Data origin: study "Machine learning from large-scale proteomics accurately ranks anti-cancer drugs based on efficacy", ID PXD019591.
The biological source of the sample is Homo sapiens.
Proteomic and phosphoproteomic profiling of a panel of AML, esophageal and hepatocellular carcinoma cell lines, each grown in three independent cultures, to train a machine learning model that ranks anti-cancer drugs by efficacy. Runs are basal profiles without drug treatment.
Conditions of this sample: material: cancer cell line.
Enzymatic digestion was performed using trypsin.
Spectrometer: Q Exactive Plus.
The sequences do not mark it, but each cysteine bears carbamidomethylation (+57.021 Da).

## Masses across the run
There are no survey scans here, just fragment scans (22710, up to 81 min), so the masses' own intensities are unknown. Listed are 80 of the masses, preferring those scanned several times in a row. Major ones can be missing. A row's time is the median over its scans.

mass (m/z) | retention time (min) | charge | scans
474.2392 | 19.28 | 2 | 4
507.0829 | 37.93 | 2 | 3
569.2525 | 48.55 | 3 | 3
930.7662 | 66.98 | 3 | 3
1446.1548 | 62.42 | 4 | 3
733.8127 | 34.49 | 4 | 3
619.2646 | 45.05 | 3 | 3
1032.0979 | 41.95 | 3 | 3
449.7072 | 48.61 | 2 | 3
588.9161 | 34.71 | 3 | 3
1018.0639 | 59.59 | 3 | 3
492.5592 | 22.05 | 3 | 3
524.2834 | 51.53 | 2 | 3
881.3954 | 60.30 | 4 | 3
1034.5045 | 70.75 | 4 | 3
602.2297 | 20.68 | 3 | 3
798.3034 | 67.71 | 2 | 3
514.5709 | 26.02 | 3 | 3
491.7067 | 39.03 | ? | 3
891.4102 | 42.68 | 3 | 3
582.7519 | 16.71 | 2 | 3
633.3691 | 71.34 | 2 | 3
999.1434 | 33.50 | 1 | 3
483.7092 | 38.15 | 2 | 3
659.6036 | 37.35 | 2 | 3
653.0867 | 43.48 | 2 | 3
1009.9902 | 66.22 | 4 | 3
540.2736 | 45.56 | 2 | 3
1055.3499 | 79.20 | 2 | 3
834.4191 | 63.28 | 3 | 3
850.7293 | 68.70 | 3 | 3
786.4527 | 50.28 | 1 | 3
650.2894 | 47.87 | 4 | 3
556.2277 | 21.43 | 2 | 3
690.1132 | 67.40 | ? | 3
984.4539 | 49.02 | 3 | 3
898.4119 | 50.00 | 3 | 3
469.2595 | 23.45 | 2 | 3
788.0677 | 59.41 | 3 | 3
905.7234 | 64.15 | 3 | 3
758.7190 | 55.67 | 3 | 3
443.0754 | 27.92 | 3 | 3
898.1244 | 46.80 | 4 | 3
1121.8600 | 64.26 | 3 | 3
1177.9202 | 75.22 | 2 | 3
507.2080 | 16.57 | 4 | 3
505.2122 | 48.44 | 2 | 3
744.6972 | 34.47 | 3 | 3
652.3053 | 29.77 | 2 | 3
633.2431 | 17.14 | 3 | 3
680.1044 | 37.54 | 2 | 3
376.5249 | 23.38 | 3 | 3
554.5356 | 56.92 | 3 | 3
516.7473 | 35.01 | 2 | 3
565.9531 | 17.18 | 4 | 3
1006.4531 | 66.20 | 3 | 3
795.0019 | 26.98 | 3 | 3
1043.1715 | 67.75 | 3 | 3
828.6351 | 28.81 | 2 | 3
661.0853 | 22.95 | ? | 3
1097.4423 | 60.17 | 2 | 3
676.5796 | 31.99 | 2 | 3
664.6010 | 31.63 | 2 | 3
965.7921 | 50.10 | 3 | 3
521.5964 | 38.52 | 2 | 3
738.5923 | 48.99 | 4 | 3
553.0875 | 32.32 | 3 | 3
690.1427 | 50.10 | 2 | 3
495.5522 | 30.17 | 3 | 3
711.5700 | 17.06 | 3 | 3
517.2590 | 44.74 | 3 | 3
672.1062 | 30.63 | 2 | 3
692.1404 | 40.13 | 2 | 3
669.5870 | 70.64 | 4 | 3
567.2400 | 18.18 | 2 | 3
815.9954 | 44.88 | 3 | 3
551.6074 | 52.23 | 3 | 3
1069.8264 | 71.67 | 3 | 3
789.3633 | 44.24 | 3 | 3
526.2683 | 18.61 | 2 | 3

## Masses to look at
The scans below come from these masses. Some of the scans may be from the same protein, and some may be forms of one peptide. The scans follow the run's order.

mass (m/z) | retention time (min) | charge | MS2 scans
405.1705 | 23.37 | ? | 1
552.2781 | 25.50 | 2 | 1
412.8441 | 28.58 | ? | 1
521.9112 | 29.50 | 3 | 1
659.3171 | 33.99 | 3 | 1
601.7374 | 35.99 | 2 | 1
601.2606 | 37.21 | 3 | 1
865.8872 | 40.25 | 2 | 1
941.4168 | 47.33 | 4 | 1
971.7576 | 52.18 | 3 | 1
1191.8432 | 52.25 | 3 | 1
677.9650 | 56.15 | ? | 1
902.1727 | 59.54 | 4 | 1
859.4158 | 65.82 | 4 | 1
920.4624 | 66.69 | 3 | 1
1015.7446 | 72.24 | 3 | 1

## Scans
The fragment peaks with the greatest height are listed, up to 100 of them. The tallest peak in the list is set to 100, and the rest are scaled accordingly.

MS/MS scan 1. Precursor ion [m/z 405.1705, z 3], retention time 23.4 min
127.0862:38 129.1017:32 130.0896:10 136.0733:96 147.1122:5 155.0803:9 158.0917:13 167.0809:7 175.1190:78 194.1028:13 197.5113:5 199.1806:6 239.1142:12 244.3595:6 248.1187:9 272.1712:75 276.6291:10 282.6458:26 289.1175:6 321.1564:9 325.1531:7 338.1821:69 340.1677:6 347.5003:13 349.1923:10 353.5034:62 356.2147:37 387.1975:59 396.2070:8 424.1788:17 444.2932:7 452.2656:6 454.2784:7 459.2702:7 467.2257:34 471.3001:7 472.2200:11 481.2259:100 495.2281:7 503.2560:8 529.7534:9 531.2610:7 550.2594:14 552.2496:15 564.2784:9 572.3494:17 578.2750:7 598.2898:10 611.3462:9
Likeliest peptide: GPDRGS(ph)PEYR [99%]
Ions assigned:
- a_2, 127.0862
- imm(Y), 136.0733
- b_2, 155.0803
- y_1-NH3, 158.0917
- y_1, 175.1190
- b_6-H3PO4^2+, 276.6291
- y_4^2+, 282.6458
- y_2-NH3, 321.1564
- b_7-H3PO4^2+, 325.1531
- y_2, 338.1821
- y_3, 467.2257
- y_8-H3PO4^2+, 481.2259
- y_9-H3PO4^2+, 529.7534
- b_6-H3PO4, 552.2496
- y_4, 564.2784

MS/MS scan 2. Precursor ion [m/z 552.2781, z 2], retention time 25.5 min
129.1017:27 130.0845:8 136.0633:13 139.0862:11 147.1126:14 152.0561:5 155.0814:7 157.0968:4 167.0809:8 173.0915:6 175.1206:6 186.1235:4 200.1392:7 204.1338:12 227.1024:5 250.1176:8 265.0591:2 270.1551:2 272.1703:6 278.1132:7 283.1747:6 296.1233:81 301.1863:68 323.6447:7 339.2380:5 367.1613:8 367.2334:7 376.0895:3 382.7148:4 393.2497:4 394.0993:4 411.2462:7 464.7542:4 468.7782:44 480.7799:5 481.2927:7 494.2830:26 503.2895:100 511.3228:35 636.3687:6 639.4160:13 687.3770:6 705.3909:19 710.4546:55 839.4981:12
Likeliest peptide: S(ph)PEAKPLPGK [99%]
Ions assigned:
- y_1-H2O, 129.1017
- y_1-NH3, 130.0845
- y_1, 147.1126
- PG internal, 155.0814
- b_2-H3PO4, 167.0809
- y_2-H2O, 186.1235
- AK internal, 200.1392
- y_2, 204.1338
- PE internal, 227.1024
- b_2, 265.0591
- y_3-H2O, 283.1747
- b_3-H3PO4, 296.1233
- y_3, 301.1863
- KPL internal, 339.2380
- b_4-H3PO4, 367.1613
- b_3-H2O, 376.0895
- b_3, 394.0993
- y_8-H2O^2+, 411.2462
- y_9^2+, 468.7782
- parent-H3PO4^2+, 503.2895
- y_5, 511.3228
- PEAKPL internal, 636.3687
- y_6, 639.4160
- b_7-H3PO4, 705.3909
- y_7, 710.4546
- y_8, 839.4981

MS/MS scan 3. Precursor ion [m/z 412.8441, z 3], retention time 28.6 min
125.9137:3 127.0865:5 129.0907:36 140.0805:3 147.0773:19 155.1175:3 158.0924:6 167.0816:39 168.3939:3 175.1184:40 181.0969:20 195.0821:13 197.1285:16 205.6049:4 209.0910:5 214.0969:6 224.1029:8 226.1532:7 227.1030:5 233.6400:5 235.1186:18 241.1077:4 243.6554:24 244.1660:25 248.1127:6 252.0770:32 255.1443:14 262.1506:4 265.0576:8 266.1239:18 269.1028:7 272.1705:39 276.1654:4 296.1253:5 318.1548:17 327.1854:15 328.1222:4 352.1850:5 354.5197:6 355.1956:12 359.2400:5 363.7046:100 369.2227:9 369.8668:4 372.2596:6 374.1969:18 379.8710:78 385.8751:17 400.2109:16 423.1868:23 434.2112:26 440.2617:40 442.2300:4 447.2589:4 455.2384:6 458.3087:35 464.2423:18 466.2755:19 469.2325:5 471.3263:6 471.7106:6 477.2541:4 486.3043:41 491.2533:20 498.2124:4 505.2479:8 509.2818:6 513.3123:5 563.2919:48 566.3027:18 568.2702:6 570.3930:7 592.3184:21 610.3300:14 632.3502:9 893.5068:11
Likeliest peptide: IT(ph)PHTS(ph)PAPR [85%] or IT(ph)PHT(ph)SPAPR [15%]
The doubt is over which residue is modified.
Ions assigned (top candidate):
- y_1-NH3, 158.0924
- y_1, 175.1184
- b_2-H3PO4, 197.1285
- y_2-NH3, 255.1443
- y_2, 272.1705
- y_7-H3PO4^2+, 374.1969
- y_7^2+, 423.1868
- y_4, 440.2617
- y_8^2+, 471.7106
- y_5-H3PO4, 509.2818
- y_6-H3PO4, 610.3300

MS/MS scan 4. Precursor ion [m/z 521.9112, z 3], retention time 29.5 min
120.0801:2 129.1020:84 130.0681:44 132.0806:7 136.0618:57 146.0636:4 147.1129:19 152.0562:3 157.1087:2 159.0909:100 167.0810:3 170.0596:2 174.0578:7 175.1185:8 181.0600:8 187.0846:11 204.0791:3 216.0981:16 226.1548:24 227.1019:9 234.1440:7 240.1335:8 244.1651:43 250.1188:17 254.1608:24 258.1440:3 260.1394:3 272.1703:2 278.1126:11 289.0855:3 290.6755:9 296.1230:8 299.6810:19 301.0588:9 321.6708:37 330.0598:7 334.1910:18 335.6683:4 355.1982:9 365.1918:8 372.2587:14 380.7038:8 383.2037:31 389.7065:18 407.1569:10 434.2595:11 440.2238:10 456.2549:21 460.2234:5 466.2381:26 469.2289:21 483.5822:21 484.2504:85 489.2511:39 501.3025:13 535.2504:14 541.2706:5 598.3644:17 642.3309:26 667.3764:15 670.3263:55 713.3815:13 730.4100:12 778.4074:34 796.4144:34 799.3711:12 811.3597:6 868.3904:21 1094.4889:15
Likeliest peptide: RPETWES(ph)PEKPK [99%]
Ions assigned:
- y_1-H2O, 129.1020
- y_1, 147.1129
- imm(W), 159.0909
- y_2-H2O, 226.1548
- PE internal, 227.1019
- EK-H2O internal, 240.1335
- y_2, 244.1651
- b_2, 254.1608
- EK internal, 258.1440
- y_5-H2O^2+, 290.6755
- y_5^2+, 299.6810
- y_6-H3PO4^2+, 334.1910
- b_5^2+, 335.6683
- PEK internal, 355.1982
- b_3-H2O, 365.1918
- y_3, 372.2587
- b_3, 383.2037
- a_4, 456.2549
- b_4-H2O, 466.2381
- b_4, 484.2504
- parent-H3PO4^3+, 489.2511
- y_4, 501.3025
- a_5, 642.3309
- y_6-H3PO4, 667.3764
- b_5, 670.3263
- y_7-H3PO4, 796.4144
- b_6, 799.3711
- b_7-H3PO4, 868.3904
- b_9-H3PO4, 1094.4889

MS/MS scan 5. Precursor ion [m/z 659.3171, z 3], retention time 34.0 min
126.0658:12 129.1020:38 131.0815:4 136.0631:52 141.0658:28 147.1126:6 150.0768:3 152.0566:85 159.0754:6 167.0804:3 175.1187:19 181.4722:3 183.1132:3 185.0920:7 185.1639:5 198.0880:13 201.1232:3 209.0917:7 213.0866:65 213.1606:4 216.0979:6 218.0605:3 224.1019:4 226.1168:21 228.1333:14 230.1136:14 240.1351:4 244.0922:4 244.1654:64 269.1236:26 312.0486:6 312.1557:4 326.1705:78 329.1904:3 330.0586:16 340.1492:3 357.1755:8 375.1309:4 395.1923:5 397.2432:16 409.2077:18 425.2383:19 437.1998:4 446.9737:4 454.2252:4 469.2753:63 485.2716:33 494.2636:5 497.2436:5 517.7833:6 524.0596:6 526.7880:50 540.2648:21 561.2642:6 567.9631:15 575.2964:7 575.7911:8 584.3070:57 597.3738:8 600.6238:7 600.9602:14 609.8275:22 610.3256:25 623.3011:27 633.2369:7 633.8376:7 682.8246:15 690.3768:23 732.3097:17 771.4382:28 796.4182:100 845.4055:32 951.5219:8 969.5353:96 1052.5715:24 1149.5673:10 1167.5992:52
Likeliest peptide: ASQPDLVDT(ph)PTSSKPQPK [99%]
Ions assigned:
- y_1-H2O, 129.1020
- a_2, 131.0815
- b_2-H2O, 141.0658
- y_1, 147.1126
- b_2, 159.0754
- PD-CO internal, 185.0920
- LV-CO internal, 185.1639
- SQ-H2O internal, 198.0880
- PD internal, 213.0866
- LV internal, 213.1606
- SQ internal, 216.0979
- QP internal, 226.1168
- y_2, 244.1654
- b_3-H2O, 269.1236
- PDL internal, 326.1705
- PDLV internal, 425.2383
- y_4, 469.2753
- y_9^2+, 485.2716
- y_10-H3PO4^2+, 526.7880
- PDLVD internal, 540.2648
- y_11-H3PO4^2+, 584.3070
- y_5, 597.3738
- y_12-H3PO4^2+, 633.8376
- y_12^2+, 682.8246
- y_13-H3PO4^2+, 690.3768
- y_7, 771.4382
- y_15-H3PO4^2+, 796.4182
- y_15^2+, 845.4055
- y_9-H2O, 951.5219
- y_9, 969.5353
- y_10-H3PO4, 1052.5715
- y_11-H3PO4, 1167.5992

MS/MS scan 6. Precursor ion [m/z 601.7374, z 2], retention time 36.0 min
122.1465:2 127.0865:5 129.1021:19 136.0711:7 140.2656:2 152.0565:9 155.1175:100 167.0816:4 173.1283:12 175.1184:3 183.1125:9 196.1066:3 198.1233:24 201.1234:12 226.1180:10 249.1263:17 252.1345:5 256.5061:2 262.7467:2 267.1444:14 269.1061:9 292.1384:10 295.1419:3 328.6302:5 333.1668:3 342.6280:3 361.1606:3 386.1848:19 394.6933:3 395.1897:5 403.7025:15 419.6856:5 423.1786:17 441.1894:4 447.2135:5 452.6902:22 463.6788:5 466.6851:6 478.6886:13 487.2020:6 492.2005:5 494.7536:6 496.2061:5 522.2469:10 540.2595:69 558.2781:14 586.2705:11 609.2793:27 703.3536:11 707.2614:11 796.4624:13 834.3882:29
Likeliest peptide: KS(ph)SLMFS(ph)SR [40%] or KS(ph)SLMFSS(ph)R [40%]
The doubt is over which residue is modified.
Ions assigned (top candidate):
- y_1, 175.1184
- b_2-H3PO4, 198.1233
- y_5-H3PO4, 609.2793
- y_5, 707.2614

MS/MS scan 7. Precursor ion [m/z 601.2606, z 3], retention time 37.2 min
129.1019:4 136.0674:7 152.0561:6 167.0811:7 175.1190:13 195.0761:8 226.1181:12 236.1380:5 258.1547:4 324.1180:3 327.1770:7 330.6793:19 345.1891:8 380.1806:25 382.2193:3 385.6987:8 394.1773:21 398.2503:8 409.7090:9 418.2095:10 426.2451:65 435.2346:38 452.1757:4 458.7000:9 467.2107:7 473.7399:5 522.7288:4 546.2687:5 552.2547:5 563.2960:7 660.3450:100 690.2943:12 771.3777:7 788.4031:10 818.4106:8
Likeliest peptide: RTS(ph)VPS(ph)PEQPQPYR [90%] or RT(ph)SVPS(ph)PEQPQPYR [5%]
The doubt is over which residue is modified.
Ions assigned (top candidate):
- y_1, 175.1190
- QP internal, 226.1181
- b_2, 258.1547
- b_3-H3PO4, 327.1770
- y_5^2+, 330.6793
- b_7-H3PO4^2+, 394.1773
- y_3-NH3, 418.2095
- b_4-H3PO4, 426.2451
- y_3, 435.2346
- b_8-H3PO4^2+, 458.7000
- b_9-H3PO4^2+, 522.7288
- y_4-NH3, 546.2687
- y_4, 563.2960
- y_5, 660.3450
- b_6-H3PO4, 690.2943
- y_6-NH3, 771.3777
- y_6, 788.4031

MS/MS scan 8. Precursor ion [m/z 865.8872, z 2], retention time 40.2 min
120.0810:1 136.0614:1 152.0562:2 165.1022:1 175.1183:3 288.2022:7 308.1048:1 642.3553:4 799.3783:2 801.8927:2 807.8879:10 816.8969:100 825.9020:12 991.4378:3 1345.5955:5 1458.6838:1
Likeliest peptide: FCSNSGRLS(ph)GPAELR [35%] or FCS(ph)NSGRLSGPAELR [30%] or FCSNS(ph)GRLSGPAELR [20%]
The doubt is over which residue is modified.
Ions assigned (top candidate):
- imm(F), 120.0810
- y_1, 175.1183
- y_2, 288.2022
- b_2, 308.1048
- y_6, 642.3553
- parent-H3PO4^2+, 816.8969
- b_9-H3PO4, 991.4378
- b_13-H3PO4, 1345.5955
- b_14-H3PO4, 1458.6838

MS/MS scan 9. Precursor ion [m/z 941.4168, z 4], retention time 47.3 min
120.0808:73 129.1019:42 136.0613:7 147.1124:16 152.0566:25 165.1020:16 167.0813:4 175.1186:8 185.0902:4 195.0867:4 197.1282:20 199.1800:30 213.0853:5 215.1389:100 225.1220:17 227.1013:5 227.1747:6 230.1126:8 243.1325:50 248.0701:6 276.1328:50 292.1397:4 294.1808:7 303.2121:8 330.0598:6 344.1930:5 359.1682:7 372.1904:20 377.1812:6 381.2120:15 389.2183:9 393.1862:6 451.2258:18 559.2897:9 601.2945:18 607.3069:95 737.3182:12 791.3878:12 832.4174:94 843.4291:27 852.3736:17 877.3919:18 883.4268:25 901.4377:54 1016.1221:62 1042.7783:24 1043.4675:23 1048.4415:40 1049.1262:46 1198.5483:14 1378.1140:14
Likeliest peptide: ELFQTPGHTEESMTDDKITEVSCKS(ph)PQPESFK [90%]
Ions assigned:
- imm(F), 120.0808
- y_1-H2O, 129.1019
- y_1, 147.1124
- GH internal, 195.0867
- a_2, 215.1389
- b_2-H2O, 225.1220
- PE internal, 227.1013
- QT internal, 230.1126
- b_2, 243.1325
- SC internal, 248.0701
- FQ internal, 276.1328
- PGH internal, 292.1397
- y_2, 294.1808
- FQT-H2O internal, 359.1682
- b_3-H2O, 372.1904
- FQT internal, 377.1812
- y_3, 381.2120
- LFQ internal, 389.2183
- TPGH internal, 393.1862
- y_8-H3PO4^2+, 451.2258
- b_5-H2O, 601.2945
- y_5, 607.3069
- y_12^2+, 737.3182
- y_7, 832.4174
- y_8-H3PO4, 901.4377
- y_21-H3PO4^2+, 1198.5483
- y_24-H3PO4^2+, 1378.1140

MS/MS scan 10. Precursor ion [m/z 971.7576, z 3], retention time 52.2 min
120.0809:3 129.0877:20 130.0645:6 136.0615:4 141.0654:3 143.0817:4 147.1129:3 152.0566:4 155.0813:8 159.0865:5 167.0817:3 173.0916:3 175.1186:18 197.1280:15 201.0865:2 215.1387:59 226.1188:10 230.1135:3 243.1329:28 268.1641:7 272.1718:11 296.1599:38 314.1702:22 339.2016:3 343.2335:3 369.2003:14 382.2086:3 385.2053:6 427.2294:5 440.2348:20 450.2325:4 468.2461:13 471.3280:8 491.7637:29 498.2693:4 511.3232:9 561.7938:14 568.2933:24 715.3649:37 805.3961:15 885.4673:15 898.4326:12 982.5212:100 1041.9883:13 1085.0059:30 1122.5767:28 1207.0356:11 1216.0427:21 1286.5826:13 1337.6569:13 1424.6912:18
Likeliest peptide: EIAATCSGTEWGQSSGAAS(ph)PGLFQAGHR [99%]
Ions assigned:
- imm(F), 120.0809
- AA internal, 143.0817
- PG internal, 155.0813
- AT internal, 173.0916
- y_1, 175.1186
- a_2, 215.1387
- b_2, 243.1329
- PGL internal, 268.1641
- b_3-H2O, 296.1599
- b_3, 314.1702
- y_3, 369.2003
- b_4, 385.2053
- y_4, 440.2348
- b_5-H2O, 468.2461
- y_9^2+, 491.7637
- y_11-H3PO4^2+, 561.7938
- y_5, 568.2933
- y_6, 715.3649
- y_17-H3PO4^2+, 805.3961
- y_8, 885.4673
- y_18-H3PO4^2+, 898.4326
- y_9, 982.5212
- y_21-H3PO4^2+, 1041.9883
- y_11-H3PO4, 1122.5767
- y_24-H3PO4^2+, 1216.0427
- y_14-H3PO4, 1337.6569
- y_15-H3PO4, 1424.6912

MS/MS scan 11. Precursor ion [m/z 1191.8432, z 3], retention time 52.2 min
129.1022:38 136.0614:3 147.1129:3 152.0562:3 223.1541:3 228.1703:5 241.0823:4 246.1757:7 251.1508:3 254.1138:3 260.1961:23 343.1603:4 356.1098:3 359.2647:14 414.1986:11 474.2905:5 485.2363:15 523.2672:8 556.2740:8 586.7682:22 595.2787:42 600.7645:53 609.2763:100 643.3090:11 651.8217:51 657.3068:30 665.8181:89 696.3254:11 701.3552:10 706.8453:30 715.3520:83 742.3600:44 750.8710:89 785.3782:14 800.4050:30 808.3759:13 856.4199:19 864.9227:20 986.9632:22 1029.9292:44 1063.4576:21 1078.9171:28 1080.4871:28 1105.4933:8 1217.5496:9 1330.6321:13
Likeliest peptide: CGSGPVHISGQHLVAVEEDAES(ph)EDEEEEDVKL [90%]
Ions assigned:
- HI-CO internal, 223.1541
- VK internal, 228.1703
- HI internal, 251.1508
- y_2, 260.1961
- y_3, 359.2647
- y_4, 474.2905
- b_12-NH3^2+, 600.7645
- b_12^2+, 609.2763
- b_13-NH3^2+, 657.3068
- b_13^2+, 665.8181
- b_14-NH3^2+, 706.8453
- b_14^2+, 715.3520
- b_15-NH3^2+, 742.3600
- b_15^2+, 750.8710
- b_16^2+, 800.4050
- b_8, 808.3759
- b_17-NH3^2+, 856.4199
- b_17^2+, 864.9227
- b_19^2+, 986.9632
- b_11-NH3, 1063.4576
- b_11, 1080.4871
- y_9, 1105.4933
- b_12, 1217.5496
- b_13, 1330.6321

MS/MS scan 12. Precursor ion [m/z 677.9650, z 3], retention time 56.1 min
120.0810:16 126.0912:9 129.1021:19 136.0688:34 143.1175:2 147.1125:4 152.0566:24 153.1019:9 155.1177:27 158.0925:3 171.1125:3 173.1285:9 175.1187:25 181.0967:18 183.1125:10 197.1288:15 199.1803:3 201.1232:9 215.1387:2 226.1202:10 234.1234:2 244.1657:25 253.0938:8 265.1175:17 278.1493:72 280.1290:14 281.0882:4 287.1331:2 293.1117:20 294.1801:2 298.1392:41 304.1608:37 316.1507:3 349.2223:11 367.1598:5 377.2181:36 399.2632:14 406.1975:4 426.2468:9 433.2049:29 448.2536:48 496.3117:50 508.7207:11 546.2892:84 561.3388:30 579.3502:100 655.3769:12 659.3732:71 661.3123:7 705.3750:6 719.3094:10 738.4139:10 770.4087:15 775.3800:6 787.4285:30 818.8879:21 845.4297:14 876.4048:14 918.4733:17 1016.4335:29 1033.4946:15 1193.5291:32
Likeliest peptide: S(ph)LDSLDKCDMQILEER [95%]
Ions assigned:
- y_1-NH3, 158.0925
- SL-CO internal, 173.1285
- y_1, 175.1187
- b_2-H3PO4, 183.1125
- SL internal, 201.1232
- a_2, 253.0938
- b_2, 281.0882
- y_2-NH3, 287.1331
- b_3-H3PO4, 298.1392
- y_2, 304.1608
- LDS internal, 316.1507
- y_3, 433.2049
- b_9-H3PO4^2+, 508.7207
- y_4, 546.2892
- y_5, 659.3732
- y_10^2+, 661.3123
- y_6-NH3, 770.4087
- y_12^2+, 775.3800
- y_6, 787.4285
- y_13^2+, 818.8879
- y_14^2+, 876.4048
- y_7, 918.4733
- b_9-H3PO4, 1016.4335
- y_8, 1033.4946
- y_9, 1193.5291

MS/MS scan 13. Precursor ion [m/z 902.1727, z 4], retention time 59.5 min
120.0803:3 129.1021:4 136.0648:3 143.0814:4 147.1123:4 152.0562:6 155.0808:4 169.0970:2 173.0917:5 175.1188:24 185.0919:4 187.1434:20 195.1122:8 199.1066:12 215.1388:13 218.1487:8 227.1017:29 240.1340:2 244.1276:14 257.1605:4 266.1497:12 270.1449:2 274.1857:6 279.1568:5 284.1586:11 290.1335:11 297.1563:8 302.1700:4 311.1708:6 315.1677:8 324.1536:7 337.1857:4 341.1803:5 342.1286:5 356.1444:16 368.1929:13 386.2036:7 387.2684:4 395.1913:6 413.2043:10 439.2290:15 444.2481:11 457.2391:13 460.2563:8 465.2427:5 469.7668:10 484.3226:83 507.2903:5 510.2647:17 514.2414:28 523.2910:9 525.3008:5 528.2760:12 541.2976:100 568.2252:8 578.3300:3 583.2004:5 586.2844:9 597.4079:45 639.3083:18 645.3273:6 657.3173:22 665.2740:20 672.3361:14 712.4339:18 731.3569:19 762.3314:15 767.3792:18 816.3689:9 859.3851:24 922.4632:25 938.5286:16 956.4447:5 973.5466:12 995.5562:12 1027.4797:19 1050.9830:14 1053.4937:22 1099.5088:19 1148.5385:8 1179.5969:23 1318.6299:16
Likeliest peptide: TAAAAAAEPPAPPPPPPPEEDPEQDS(ph)GPEDLPLVR [99%]
Ions assigned:
- AA internal, 143.0814
- b_2-H2O, 155.0808
- PA internal, 169.0970
- b_2, 173.0917
- y_1, 175.1188
- PP internal, 195.1122
- EP-CO internal, 199.1066
- EP internal, 227.1017
- b_3, 244.1276
- y_2-NH3, 257.1605
- PPA internal, 266.1497
- y_2, 274.1857
- b_4-H2O, 297.1563
- b_4, 315.1677
- EPP internal, 324.1536
- EDP internal, 342.1286
- PEE internal, 356.1444
- b_5-H2O, 368.1929
- b_5, 386.2036
- y_3, 387.2684
- AEPP internal, 395.1913
- b_6-H2O, 439.2290
- b_6, 457.2391
- PPAPP internal, 460.2563
- y_8^2+, 469.7668
- y_4, 484.3226
- b_7-H2O, 510.2647
- b_7, 528.2760
- PPEED internal, 568.2252
- y_5, 597.4079
- b_8-H2O, 639.3083
- b_8, 657.3173
- PPPEED internal, 665.2740
- y_6, 712.4339
- y_14-H3PO4^2+, 767.3792
- y_14^2+, 816.3689
- b_11, 922.4632
- y_8, 938.5286
- y_9, 995.5562
- y_19-H3PO4^2+, 1050.9830
- y_20-H3PO4^2+, 1099.5088
- y_11-H3PO4, 1179.5969

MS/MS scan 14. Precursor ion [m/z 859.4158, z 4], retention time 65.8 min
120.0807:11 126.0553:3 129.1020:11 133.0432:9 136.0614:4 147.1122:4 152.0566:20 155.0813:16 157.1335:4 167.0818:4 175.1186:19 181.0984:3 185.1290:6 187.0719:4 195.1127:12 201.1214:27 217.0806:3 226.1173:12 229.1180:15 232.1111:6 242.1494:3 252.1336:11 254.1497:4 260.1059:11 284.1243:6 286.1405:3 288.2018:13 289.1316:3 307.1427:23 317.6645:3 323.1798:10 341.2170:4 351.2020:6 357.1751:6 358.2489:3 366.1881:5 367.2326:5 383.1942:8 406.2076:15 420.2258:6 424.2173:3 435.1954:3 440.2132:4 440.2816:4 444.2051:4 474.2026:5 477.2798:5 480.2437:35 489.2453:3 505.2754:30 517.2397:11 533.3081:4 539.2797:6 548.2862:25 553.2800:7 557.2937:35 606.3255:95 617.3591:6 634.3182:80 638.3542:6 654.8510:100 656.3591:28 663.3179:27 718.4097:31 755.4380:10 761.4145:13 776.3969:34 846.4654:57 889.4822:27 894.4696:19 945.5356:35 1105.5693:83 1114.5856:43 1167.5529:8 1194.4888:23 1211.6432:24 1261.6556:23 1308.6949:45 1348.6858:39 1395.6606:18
Likeliest peptide: DIS(ph)PEKSELDLGEPGPPGVEPPPQLLDIQCK [65%] or DISPEKS(ph)ELDLGEPGPPGVEPPPQLLDIQCK [25%]
The doubt is over which residue is modified.
Ions assigned (top candidate):
- y_1-H2O, 129.1020
- imm(C(cam)), 133.0432
- y_1, 147.1122
- a_2, 201.1214
- b_2, 229.1180
- PGP internal, 252.1336
- PGV internal, 254.1497
- GEP internal, 284.1243
- DLG internal, 286.1405
- y_2-H2O, 289.1316
- y_2, 307.1427
- PPGV internal, 351.2020
- DIQ internal, 357.1751
- PGVE internal, 383.1942
- PGPPG internal, 406.2076
- PPPQ internal, 420.2258
- PPGVE internal, 480.2437
- PGPPGV internal, 505.2754
- PPPQL internal, 533.3081
- y_4, 548.2862
- y_10^2+, 606.3255
- y_11^2+, 654.8510
- y_5, 663.3179
- y_6, 776.3969
- y_7, 889.4822
- y_16^2+, 894.4696
- y_9, 1114.5856
- b_10, 1194.4888
- y_10, 1211.6432
- y_11, 1308.6949
- b_13-H3PO4, 1395.6606

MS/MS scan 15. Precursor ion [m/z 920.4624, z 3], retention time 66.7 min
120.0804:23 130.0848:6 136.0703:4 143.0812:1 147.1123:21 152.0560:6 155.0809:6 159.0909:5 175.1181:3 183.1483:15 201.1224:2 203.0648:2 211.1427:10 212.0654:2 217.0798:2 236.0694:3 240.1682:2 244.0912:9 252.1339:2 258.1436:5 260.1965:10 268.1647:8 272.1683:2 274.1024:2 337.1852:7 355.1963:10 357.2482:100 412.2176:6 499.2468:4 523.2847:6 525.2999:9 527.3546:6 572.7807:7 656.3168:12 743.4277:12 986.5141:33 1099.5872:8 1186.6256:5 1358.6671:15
Likeliest peptide: SGLPGLSSVDINNFGDSINESEGIPLK [99%]
Ions assigned:
- imm(F), 120.0804
- y_1-NH3, 130.0848
- y_1, 147.1123
- PG internal, 155.0809
- LP-CO internal, 183.1483
- LS internal, 201.1224
- DS internal, 203.0648
- LP internal, 211.1427
- ES internal, 217.0798
- NE internal, 244.0912
- b_3, 258.1436
- y_2, 260.1965
- GLP internal, 268.1647
- SEG internal, 274.1024
- b_4-H2O, 337.1852
- b_4, 355.1963
- y_3, 357.2482
- b_5, 412.2176
- b_6, 525.2999
- y_5, 527.3546
- y_7, 743.4277
- y_9, 986.5141
- y_10, 1099.5872
- y_11, 1186.6256
- y_13, 1358.6671

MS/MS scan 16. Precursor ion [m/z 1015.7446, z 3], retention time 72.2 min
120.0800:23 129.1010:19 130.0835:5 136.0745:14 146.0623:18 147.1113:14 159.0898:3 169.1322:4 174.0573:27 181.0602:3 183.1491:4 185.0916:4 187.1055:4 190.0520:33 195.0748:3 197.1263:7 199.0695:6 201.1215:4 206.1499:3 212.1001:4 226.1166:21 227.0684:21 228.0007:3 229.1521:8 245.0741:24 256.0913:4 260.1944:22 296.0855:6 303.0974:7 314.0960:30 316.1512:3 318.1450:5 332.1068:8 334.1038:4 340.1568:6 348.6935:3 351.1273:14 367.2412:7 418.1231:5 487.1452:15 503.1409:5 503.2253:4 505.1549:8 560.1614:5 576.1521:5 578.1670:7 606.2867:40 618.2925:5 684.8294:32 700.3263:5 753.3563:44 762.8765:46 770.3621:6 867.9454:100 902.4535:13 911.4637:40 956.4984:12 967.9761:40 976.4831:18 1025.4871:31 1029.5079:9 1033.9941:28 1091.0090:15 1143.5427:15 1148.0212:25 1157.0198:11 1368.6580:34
Likeliest peptide: (ac)-MEDSM(ox)DMDMS(ph)PLRPQNYLFGCELK [85%] or (ac)-MEDSMDM(ox)DMS(ph)PLRPQNYLFGCELK [10%]
The doubt is over which residue is modified.
Ions assigned (top candidate):
- imm(F), 120.0800
- y_1-H2O, 129.1010
- y_1-NH3, 130.0835
- imm(Y), 136.0745
- a_1, 146.0623
- y_1, 147.1113
- b_1, 174.0573
- PQ internal, 226.1166
- ED internal, 245.0741
- y_2, 260.1944
- b_2, 303.0974
- EDS-H2O internal, 314.0960
- EDS internal, 332.1068
- PQN internal, 340.1568
- PLR internal, 367.2412
- b_3, 418.1231
- b_4-H2O, 487.1452
- b_4, 505.1549
- y_5, 606.2867
- y_11^2+, 684.8294
- y_6, 753.3563
- y_12^2+, 762.8765
- y_14^2+, 867.9454
- y_15-H3PO4^2+, 902.4535
- y_16-H3PO4^2+, 967.9761
- y_17-H3PO4^2+, 1025.4871
- y_8, 1029.5079
- y_18-H3PO4^2+, 1091.0090
- y_9, 1143.5427
- y_11, 1368.6580

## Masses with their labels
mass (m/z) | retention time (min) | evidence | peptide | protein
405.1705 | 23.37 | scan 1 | GPDRGS(ph)PEYR | CEBPD
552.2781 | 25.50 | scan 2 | S(ph)PEAKPLPGK | NOP2
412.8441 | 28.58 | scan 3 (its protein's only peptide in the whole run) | IT(ph)PHTS(ph)PAPR (site uncertain) | PAN3 (rests on one peptide)
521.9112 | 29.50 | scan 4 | RPETWES(ph)PEKPK | ZNF318
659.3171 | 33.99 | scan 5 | ASQPDLVDT(ph)PTSSKPQPK | MKI67
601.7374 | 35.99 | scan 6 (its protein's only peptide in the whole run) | KS(ph)SLMFS(ph)SR (only a guess) | HRH4, if the peptide is right (rests on one peptide)
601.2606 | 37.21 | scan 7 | RTS(ph)VPS(ph)PEQPQPYR (site uncertain) | DENND1A
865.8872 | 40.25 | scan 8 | FCSNSGRLS(ph)GPAELR (site uncertain) | MIA2
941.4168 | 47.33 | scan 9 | ELFQTPGHTEESMTDDKITEVSCKS(ph)PQPESFK | MKI67
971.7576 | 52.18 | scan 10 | EIAATCSGTEWGQSSGAAS(ph)PGLFQAGHR | NUMB
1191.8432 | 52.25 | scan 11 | CGSGPVHISGQHLVAVEEDAES(ph)EDEEEEDVKL | NPM1
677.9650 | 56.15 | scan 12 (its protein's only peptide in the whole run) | S(ph)LDSLDKCDMQILEER | FRY (rests on one peptide)
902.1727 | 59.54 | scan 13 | TAAAAAAEPPAPPPPPPPEEDPEQDS(ph)GPEDLPLVR | RB1
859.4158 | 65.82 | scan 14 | DIS(ph)PEKSELDLGEPGPPGVEPPPQLLDIQCK (site uncertain) | ZNF318
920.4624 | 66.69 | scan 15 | SGLPGLSSVDINNFGDSINESEGIPLK | MKI67
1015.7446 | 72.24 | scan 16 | (ac)-MEDSM(ox)DMDMS(ph)PLRPQNYLFGCELK (site uncertain) | NPM1

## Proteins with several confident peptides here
- Scans 4 and 14: 2 peptides of Zinc finger protein 318 (ZNF318, Q5VUA4). These scans cover residues 1711-1741 and 1965-1976 of its 2279 residues.
- Scans 5, 9 and 15: 3 peptides of Proliferation marker protein Ki-67 (MKI67, P46013). These scans cover residues 476-502, 1739-1756 and 2442-2473 of its 3256 residues.
- Scans 11 and 16: 2 peptides of Nucleophosmin (NPM1, P06748). These scans cover residues 1-24 and 104-135 of its 294 residues.